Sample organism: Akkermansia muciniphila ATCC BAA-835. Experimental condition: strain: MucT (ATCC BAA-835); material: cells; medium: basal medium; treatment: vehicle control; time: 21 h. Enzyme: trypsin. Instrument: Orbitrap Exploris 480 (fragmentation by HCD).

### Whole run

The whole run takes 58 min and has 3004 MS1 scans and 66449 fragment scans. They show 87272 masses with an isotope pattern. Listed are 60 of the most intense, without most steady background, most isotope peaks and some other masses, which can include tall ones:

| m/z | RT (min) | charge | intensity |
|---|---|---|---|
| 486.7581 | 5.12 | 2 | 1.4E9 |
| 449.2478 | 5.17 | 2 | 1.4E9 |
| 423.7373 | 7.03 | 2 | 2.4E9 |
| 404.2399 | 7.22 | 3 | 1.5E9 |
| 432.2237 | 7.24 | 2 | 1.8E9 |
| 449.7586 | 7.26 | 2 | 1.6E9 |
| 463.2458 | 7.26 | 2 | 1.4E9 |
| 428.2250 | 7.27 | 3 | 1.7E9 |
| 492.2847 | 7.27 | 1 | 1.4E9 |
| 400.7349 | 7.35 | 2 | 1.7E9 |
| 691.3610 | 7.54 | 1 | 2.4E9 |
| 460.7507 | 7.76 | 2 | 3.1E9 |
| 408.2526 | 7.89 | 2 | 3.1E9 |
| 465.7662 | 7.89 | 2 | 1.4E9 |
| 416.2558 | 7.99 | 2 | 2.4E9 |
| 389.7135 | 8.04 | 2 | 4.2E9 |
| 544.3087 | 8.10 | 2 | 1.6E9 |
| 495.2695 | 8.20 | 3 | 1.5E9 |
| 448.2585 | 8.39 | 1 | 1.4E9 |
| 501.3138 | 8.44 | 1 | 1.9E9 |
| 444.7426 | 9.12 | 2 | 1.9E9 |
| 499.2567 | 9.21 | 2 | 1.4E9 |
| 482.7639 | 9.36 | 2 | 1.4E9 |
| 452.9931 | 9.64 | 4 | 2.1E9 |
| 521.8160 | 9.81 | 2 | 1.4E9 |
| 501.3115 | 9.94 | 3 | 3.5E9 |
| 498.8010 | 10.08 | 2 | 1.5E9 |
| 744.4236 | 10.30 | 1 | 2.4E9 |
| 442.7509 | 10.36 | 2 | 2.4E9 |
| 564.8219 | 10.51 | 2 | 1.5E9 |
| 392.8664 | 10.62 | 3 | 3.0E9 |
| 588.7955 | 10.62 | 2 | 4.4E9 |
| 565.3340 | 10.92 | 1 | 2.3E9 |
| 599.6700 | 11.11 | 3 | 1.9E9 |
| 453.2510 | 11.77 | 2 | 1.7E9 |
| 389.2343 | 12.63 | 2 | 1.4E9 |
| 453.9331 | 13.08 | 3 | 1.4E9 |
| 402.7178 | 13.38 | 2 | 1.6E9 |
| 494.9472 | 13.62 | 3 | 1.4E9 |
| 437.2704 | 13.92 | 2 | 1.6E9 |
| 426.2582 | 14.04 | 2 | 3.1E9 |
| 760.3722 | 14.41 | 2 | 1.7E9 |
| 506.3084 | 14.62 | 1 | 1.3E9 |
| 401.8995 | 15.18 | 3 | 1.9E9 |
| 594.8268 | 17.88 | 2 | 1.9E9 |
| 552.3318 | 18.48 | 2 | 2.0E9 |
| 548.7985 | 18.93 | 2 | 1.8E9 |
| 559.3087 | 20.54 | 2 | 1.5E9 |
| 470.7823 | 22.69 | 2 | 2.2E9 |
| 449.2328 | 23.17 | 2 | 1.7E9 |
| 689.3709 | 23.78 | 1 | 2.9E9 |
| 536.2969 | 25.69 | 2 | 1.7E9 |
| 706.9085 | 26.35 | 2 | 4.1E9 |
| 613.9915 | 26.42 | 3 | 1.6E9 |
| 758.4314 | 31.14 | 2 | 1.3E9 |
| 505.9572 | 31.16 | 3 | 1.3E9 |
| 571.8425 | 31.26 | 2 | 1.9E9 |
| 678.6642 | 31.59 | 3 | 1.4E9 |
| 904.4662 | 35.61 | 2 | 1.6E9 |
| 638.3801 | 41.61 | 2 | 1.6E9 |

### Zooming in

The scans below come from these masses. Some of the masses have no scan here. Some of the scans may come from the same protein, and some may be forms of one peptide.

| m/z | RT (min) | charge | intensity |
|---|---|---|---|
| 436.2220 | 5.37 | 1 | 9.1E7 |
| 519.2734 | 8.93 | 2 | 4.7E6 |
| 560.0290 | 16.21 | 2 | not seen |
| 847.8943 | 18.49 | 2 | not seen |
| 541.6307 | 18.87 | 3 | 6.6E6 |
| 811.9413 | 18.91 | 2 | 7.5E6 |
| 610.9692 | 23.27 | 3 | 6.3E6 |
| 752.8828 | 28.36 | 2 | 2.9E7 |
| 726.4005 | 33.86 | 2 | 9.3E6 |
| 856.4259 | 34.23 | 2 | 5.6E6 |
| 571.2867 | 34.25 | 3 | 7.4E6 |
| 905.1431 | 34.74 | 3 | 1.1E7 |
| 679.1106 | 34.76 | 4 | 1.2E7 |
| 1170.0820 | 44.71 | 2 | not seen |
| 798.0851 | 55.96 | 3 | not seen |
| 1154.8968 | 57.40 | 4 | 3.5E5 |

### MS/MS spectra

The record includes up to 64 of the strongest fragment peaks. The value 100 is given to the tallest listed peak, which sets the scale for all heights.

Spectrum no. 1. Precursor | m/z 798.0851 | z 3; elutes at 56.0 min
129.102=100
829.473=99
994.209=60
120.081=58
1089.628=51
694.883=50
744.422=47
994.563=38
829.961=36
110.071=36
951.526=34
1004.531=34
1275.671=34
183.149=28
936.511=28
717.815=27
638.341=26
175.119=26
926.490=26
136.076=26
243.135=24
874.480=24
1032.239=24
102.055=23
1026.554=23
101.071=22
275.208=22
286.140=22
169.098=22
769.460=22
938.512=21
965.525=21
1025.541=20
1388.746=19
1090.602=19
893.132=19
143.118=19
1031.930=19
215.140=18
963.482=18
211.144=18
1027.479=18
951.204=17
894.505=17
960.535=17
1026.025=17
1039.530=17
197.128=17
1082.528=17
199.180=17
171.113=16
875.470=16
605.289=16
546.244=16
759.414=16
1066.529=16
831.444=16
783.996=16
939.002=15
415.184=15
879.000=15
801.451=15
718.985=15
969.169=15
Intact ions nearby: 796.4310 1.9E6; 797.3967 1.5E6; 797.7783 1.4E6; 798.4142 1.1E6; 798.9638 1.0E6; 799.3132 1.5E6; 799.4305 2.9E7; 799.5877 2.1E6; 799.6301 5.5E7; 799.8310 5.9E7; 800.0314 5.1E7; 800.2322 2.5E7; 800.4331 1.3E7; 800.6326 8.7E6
Labelled peaks:
175.119 → y1
874.480 → y16^2
938.512 → y17^2
1039.530 → y19^2
243.135 → b2
759.414 → y6-NH3
829.961 → y15-H2O^2
1066.529 → y20-NH3^2
1027.479 → b11-H2O
102.055 → a1
215.140 → a2
101.071 → Imm-Q
120.081 → Imm-F
Proposed peptide: ELAAMQAAGMASVRDLLFMLPR with an M+1 precursor
Certainty: doubtful, 30%
Alternative assignments: none
From: Probable DNA 3'-5' helicase RecG (Amuc_1212, B2URF2), if the peptide is right

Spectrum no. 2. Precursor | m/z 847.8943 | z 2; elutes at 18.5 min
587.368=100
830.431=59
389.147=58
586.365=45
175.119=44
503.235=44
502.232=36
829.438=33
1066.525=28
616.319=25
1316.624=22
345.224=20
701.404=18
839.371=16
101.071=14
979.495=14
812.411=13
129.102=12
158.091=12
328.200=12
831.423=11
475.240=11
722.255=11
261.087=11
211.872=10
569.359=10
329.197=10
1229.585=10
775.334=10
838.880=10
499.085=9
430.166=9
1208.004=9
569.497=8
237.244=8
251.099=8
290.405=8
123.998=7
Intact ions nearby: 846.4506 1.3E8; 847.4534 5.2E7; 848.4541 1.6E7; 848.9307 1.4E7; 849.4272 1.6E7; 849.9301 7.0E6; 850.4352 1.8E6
Labelled peaks:
587.368 → y5
701.404 → y6
979.495 → y8
1066.525 → y9
1229.585 → y10
1316.624 → y11
129.102 → y1-H2O
838.880 → precursor-H2O^2
839.371 → precursor-NH3^2
Proposed peptide: GGTYSYSYDNIGNRK
Certainty: fairly confident, 90%
Alternative assignments: none
From: YD repeat protein (Amuc_0036, B2UL94)

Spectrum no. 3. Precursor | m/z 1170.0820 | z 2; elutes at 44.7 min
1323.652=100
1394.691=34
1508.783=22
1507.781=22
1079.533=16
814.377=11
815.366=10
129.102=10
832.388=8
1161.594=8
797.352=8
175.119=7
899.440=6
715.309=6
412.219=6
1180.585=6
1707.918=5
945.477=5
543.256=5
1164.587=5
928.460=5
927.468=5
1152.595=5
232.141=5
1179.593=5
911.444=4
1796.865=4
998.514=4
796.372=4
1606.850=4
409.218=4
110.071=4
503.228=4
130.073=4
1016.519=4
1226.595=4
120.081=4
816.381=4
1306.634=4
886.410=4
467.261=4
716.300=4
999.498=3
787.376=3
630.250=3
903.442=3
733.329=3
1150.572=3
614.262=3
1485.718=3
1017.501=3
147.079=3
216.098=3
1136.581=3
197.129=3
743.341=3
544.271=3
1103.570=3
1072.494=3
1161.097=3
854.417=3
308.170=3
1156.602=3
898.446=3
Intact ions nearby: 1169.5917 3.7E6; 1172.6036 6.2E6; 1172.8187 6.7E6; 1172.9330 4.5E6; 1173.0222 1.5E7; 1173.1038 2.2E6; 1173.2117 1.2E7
Labelled peaks:
175.119 → y1
409.218 → y3
854.417 → y7
911.444 → y8
1079.533 → y10
1226.595 → y11
1323.652 → y12
1394.691 → y13
1507.781 → y14
1606.850 → y15
1707.918 → y16
503.228 → b5
733.329 → b7
832.388 → b8
945.477 → b9
1016.519 → b10
1485.718 → b15
1306.634 → y12-NH3
1017.501 → y19-H2O^2
614.262 → b6-H2O
715.309 → b7-H2O
716.300 → b7-NH3
814.377 → b8-H2O
815.366 → b8-NH3
927.468 → b9-H2O
928.460 → b9-NH3
998.514 → b10-H2O
999.498 → b10-NH3
1161.097 → precursor-H2O^2
216.098 → internal NT
120.081 → Imm-F
1161.594 → precursor-H2O^2 isotope
1508.783 → y14 isotope
Proposed peptide: ALCNTETVLAPFPAGTMNVFSR
Certainty: confident, 99%
Alternative assignments: none
From: Diacylglycerol kinase catalytic region (Amuc_1643, B2UM19)

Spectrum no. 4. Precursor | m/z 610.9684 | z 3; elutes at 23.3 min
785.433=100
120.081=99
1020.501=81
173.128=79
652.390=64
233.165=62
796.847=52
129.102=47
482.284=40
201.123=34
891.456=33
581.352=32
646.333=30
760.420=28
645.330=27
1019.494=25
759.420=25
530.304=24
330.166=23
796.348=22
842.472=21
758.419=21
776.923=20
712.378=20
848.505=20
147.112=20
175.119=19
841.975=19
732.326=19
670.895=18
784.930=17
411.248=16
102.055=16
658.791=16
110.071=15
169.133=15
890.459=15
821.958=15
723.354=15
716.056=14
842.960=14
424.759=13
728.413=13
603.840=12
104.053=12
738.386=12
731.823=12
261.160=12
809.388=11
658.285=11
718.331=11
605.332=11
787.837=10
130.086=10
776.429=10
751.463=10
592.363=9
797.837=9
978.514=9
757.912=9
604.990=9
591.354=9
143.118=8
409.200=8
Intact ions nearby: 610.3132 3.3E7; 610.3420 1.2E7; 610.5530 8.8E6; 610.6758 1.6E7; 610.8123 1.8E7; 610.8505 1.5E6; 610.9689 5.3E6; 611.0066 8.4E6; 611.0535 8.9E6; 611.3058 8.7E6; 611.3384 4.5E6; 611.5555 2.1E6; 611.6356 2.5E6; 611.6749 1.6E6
Labelled peaks:
175.119 → y1
409.200 → y6^2
723.354 → y12^2
809.388 → y14^2
738.386 → b8
411.248 → y3-NH3
102.055 → Imm-E
104.053 → Imm-M
120.081 → Imm-F
Proposed peptide: GRGDAPLAFEMEERPR
Certainty: fairly confident, 90%
Alternative assignments: none
From: DUF4175 domain-containing protein (Amuc_1163, B2URA3)
Probable co-eluting peptide: MNKAFEEHSPSGFEPVAVAVHR/4 at m/z 610.55, with y4 482.284, y5 581.352, y6 652.390, y8 848.505

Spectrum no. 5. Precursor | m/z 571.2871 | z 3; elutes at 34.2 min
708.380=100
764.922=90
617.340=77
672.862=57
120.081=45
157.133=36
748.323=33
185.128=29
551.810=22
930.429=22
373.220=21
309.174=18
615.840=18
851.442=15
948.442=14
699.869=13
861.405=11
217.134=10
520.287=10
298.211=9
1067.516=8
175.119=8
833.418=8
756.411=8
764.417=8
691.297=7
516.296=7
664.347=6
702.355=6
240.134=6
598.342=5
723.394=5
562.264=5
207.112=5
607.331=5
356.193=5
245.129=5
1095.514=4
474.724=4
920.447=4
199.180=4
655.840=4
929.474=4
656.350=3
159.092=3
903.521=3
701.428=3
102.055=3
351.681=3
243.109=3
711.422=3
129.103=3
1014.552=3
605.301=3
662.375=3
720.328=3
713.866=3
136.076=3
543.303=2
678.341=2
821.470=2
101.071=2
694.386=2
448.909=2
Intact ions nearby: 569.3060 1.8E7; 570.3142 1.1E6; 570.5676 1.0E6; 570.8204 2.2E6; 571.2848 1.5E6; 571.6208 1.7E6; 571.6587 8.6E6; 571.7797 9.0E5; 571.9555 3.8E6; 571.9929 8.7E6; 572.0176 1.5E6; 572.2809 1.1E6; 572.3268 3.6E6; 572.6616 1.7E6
Labelled peaks:
175.119 → y1
373.220 → y3
520.287 → y4
617.340 → y5
309.174 → y5^2
764.417 → y6
851.442 → y7
562.264 → b4
748.323 → b6
861.405 → b7
948.442 → b8
474.724 → b8^2
1095.514 → b9
356.193 → y3-NH3
930.429 → b8-H2O
720.328 → a6
833.418 → a7
920.447 → a8
1067.516 → a9
102.055 → Imm-E
120.081 → Imm-F
Proposed peptide: RFEEEGISFPFPTR
Certainty: confident, 99%
Alternative assignments: none
From: MscS Mechanosensitive ion channel (Amuc_1320, B2UKM1)

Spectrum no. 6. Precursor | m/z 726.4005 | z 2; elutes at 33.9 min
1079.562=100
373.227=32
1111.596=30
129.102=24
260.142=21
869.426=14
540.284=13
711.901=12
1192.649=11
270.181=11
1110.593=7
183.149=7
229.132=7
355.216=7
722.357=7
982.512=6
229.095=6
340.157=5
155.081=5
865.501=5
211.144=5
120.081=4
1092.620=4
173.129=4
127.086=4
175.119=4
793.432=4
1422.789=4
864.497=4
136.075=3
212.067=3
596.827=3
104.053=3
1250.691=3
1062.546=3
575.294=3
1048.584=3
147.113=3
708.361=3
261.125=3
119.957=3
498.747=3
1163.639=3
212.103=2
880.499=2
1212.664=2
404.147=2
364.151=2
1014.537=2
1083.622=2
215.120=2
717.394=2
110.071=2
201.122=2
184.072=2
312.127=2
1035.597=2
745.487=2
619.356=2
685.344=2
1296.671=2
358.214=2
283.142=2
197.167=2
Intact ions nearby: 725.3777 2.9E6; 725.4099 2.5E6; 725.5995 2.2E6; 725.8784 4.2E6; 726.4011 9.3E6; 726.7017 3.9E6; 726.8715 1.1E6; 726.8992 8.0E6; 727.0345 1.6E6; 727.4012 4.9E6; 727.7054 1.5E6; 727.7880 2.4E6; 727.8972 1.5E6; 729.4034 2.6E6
Labelled peaks:
175.119 → y1
575.294 → y5
722.357 → y6
869.426 → y7
982.512 → y8
1079.562 → y9
540.284 → y9^2
1192.649 → y10
596.827 → y10^2
260.142 → b2
373.227 → b3
229.132 → y2-NH3
1062.546 → y9-NH3
355.216 → b3-H2O
717.394 → precursor-H2O^2
183.149 → internal IP-CO
211.144 → internal IP
358.214 → internal PLF
104.053 → Imm-M
120.081 → Imm-F
Proposed peptide: MKIPLFFNNTAR
Certainty: fairly confident, 90%
Alternative assignments: none
From: Diacylglycerol kinase catalytic region (Amuc_1643, B2UM19)
Probable co-eluting peptide: NNTFDYPIENSHTLGTLLK/3 at m/z 726.37, with y1 147.113, b2 229.095, y7 745.487, y10 1083.622, y11 1212.664, y13 1422.789

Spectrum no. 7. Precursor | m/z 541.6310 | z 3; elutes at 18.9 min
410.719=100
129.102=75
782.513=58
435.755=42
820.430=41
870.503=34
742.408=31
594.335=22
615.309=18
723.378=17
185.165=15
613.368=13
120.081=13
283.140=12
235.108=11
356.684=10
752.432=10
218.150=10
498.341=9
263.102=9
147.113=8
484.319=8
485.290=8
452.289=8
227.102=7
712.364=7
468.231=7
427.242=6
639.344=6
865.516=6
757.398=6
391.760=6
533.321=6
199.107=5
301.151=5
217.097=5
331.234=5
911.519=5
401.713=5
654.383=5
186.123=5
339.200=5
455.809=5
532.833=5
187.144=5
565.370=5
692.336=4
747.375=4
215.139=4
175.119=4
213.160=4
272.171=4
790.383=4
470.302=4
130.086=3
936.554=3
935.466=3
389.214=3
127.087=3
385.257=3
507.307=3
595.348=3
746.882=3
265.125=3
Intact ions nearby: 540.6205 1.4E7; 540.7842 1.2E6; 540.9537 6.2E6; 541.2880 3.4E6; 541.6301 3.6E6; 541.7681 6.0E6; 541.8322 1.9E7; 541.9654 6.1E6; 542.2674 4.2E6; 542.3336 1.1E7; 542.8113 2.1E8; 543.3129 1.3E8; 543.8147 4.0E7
Labelled peaks:
389.214 → y3
615.309 → y5
712.364 → y6
356.684 → y6^2
654.383 → b6
911.519 → b9
Proposed peptide: SPIKVEISGPPEKNQ
Certainty: fairly confident, 90%
Alternative assignments: none
From: MscS Mechanosensitive ion channel (Amuc_1320, B2UKM1)
Probable co-eluting peptide: FDPESFRGK/2 at m/z 541.77, with y1 147.113, b2 263.102, y4 507.307, y5 594.335, y6 723.378, y7 820.430

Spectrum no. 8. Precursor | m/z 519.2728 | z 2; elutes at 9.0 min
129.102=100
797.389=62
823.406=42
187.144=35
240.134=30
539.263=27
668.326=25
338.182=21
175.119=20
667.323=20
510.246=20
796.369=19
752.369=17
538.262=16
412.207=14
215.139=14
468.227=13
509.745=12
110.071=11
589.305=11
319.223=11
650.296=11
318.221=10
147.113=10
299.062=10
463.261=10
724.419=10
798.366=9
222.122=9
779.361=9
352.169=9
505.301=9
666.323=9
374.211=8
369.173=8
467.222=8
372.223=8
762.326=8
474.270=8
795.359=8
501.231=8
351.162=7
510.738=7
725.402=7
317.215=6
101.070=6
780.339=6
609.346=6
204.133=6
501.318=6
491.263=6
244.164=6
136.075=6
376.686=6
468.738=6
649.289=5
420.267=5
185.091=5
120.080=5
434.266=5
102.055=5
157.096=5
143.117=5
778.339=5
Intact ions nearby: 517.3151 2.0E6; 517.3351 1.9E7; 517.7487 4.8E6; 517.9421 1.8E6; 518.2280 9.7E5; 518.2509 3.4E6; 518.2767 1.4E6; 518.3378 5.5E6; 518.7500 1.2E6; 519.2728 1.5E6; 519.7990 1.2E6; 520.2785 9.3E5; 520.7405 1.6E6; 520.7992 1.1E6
Labelled peaks:
175.119 → y1
589.305 → y5
752.369 → y6
376.686 → y6^2
823.406 → y7
412.207 → y7^2
215.139 → b2
187.144 → a2
136.075 → Imm-Y
Proposed peptide: TLAYDNKGR
Certainty: confident, 99%
Alternative assignments: none
From: YD repeat protein (Amuc_0036, B2UL94)

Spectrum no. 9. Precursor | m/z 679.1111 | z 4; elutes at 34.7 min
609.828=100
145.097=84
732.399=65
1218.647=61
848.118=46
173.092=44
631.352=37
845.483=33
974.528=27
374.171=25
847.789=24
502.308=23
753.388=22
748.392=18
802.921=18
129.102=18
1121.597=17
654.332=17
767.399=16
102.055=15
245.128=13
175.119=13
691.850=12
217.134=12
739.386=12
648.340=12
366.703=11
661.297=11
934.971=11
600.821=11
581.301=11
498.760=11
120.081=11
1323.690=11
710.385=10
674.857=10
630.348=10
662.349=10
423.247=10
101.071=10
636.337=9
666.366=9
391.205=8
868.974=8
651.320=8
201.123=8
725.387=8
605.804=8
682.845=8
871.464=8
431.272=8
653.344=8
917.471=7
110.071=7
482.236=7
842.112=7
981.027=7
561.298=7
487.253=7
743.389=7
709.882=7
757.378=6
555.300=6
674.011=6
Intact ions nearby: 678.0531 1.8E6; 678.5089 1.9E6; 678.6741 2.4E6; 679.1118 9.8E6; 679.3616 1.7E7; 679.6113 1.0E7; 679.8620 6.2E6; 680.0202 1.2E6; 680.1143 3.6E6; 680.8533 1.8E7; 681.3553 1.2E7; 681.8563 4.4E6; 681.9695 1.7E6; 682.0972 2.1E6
Labelled peaks:
175.119 → y1
431.272 → y3
502.308 → y4
631.352 → y5
732.399 → y6
366.703 → y6^2
845.483 → y7
423.247 → y7^2
974.528 → y8
1121.597 → y9
561.298 → y9^2
1218.647 → y10
609.828 → y10^2
666.366 → y11^2
709.882 → y12^2
767.399 → y13^2
802.921 → y14^2
981.027 → y17^2
847.789 → y23^3
871.464 → y24^3
173.092 → b2
753.388 → b8
498.760 → b10^2
555.300 → b11^2
648.340 → b13^2
691.850 → b14^2
748.392 → b15^2
934.971 → b18^2
600.821 → y10-H2O^2
682.845 → b14-H2O^2
739.386 → b15-H2O^2
145.097 → a2
674.857 → precursor-NH3^4
201.123 → internal SL
217.134 → internal PF-CO
245.128 → internal PF
374.171 → internal PFE
487.253 → internal LPFE
101.071 → Imm-Q
102.055 → Imm-E
110.071 → Imm-H
120.081 → Imm-F
710.385 → y12^2 isotope
848.118 → y23^3 isotope
Proposed peptide: TAGSSHLVKDLADSLPFELTEAQKR
Certainty: confident, 99%
Alternative assignments: none
From: Probable DNA 3'-5' helicase RecG (Amuc_1212, B2URF2)

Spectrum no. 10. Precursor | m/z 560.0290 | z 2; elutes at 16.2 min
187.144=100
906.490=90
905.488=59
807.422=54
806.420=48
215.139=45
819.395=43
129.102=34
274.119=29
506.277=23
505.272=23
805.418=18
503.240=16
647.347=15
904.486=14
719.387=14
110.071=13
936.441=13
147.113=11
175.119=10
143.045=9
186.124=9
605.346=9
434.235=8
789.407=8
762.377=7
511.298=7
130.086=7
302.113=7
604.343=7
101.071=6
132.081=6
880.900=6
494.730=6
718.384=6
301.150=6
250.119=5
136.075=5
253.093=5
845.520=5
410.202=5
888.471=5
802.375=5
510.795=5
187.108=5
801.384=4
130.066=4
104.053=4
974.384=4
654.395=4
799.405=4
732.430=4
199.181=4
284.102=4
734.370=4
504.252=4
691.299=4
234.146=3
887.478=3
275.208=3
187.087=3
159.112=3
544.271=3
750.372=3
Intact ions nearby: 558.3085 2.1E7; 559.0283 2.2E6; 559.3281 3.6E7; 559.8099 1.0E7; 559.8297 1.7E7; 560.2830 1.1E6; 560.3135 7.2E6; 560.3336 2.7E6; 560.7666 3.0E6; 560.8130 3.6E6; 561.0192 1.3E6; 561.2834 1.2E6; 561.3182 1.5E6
Labelled peaks: no ion series assigned
Proposed peptide: no confident match
A peptide near this m/z would explain some peaks: TIVSNVAGTTR/2 at m/z 559.81, with y1 175.119, b2 215.139, y4 434.235, y5 505.272, y6 604.343, y7 718.384, y8 805.418, y9 904.486

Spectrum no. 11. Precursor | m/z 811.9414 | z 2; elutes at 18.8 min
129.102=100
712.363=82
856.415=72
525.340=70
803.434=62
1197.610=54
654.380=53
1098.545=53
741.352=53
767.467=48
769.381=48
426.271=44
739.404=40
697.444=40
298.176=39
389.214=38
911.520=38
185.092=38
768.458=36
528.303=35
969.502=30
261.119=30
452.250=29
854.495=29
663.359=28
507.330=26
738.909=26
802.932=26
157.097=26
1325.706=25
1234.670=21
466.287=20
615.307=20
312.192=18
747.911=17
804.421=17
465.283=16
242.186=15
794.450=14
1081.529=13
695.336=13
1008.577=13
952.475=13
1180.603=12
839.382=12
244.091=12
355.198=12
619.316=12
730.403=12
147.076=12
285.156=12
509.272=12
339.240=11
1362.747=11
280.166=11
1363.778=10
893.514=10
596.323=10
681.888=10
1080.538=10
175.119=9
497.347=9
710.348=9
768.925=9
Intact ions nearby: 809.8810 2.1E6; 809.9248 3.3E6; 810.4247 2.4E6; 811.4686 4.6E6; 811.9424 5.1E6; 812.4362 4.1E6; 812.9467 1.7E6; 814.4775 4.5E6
Same neutral mass as scan 7, in a different charge state and at about the same time. The peaks in common include that scan's b6, b9, y3, y5 and y6.
Labelled peaks:
147.076 → y1
261.119 → y2
389.214 → y3
615.307 → y5
712.363 → y6
769.381 → y7
856.415 → y8
969.502 → y9
1098.545 → y10
1197.610 → y11
1325.706 → y12
663.359 → y12^2
185.092 → b2
298.176 → b3
426.271 → b4
525.340 → b5
654.380 → b6
767.467 → b7
854.495 → b8
911.520 → b9
1008.577 → b10
1234.670 → b12
1362.747 → b13
681.888 → b13^2
738.909 → b14^2
244.091 → y2-NH3
695.336 → y6-NH3
839.382 → y8-NH3
952.475 → y9-NH3
1080.538 → y10-H2O
1081.529 → y10-NH3
280.166 → b3-H2O
507.330 → b5-H2O
893.514 → b9-H2O
157.097 → a2
497.347 → a5
802.932 → precursor-H2O^2
803.434 → precursor-NH3^2
242.186 → internal IK
339.240 → internal PIK
355.198 → internal PEK
452.250 → internal PPEK
739.404 → b14^2 isotope
Proposed peptide: SPIKVEISGPPEKNQ
Certainty: confident, 99%
Alternative assignments: none
From: MscS Mechanosensitive ion channel (Amuc_1320, B2UKM1)

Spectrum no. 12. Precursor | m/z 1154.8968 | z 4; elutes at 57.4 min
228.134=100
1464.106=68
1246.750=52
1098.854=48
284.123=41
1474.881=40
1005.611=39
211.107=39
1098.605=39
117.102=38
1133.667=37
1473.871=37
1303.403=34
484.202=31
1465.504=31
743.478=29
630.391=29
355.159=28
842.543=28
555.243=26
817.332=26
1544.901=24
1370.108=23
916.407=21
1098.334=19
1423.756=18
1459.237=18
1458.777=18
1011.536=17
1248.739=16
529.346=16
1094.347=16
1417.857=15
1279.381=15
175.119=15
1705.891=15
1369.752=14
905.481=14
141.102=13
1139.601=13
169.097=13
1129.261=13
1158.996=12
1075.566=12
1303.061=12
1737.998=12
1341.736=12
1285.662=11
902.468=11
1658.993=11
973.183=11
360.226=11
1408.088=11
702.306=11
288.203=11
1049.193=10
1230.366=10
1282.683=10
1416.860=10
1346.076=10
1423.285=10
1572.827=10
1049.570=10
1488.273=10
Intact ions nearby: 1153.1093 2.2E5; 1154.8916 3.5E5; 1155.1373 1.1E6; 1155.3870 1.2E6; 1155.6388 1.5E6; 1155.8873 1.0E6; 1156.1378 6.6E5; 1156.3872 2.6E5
Labelled peaks: no ion series assigned
Proposed peptide: unidentified

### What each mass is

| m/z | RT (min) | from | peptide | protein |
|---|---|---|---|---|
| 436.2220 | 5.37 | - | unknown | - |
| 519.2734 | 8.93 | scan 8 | TLAYDNKGR | YD repeat protein (B2UL94) |
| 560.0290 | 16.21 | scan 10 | unknown | - |
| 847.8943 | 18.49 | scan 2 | GGTYSYSYDNIGNRK | YD repeat protein (B2UL94) |
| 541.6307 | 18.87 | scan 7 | SPIKVEISGPPEKNQ | MscS Mechanosensitive ion channel (B2UKM1) |
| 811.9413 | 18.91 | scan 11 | SPIKVEISGPPEKNQ | MscS Mechanosensitive ion channel (B2UKM1) |
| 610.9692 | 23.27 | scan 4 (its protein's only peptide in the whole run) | GRGDAPLAFEMEERPR | DUF4175 domain-containing protein (B2URA3) (rests on one peptide) |
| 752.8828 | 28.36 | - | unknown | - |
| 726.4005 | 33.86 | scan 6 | MKIPLFFNNTAR | Diacylglycerol kinase catalytic region (B2UM19) |
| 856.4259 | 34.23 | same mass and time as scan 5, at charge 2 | RFEEEGISFPFPTR | MscS Mechanosensitive ion channel (B2UKM1) |
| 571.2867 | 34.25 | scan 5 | RFEEEGISFPFPTR | MscS Mechanosensitive ion channel (B2UKM1) |
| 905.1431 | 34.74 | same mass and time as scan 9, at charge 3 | TAGSSHLVKDLADSLPFELTEAQKR | Probable DNA 3'-5' helicase RecG (B2URF2) |
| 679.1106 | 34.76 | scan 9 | TAGSSHLVKDLADSLPFELTEAQKR | Probable DNA 3'-5' helicase RecG (B2URF2) |
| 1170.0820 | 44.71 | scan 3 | ALCNTETVLAPFPAGTMNVFSR | Diacylglycerol kinase catalytic region (B2UM19) |
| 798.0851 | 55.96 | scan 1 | ELAAMQAAGMASVRDLLFMLPR with an M+1 precursor (only a guess) | Probable DNA 3'-5' helicase RecG (B2URF2), if the peptide is right |
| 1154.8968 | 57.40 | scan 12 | unknown | - |

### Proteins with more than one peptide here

- Scans 2 and 8: 2 peptides of YD repeat protein (Amuc_0036, B2UL94). These scans cover residues 976-984 and 1503-1517 of its 1957 residues.
- Scans 3 and 6: 2 peptides of Diacylglycerol kinase catalytic region (Amuc_1643, B2UM19). These scans cover residues 1-12 and 71-92 of its 285 residues.
- Scans 5, 7 and 11: 2 peptides of MscS Mechanosensitive ion channel (Amuc_1320, B2UKM1). These scans cover residues 267-280 and 286-300 of its 300 residues.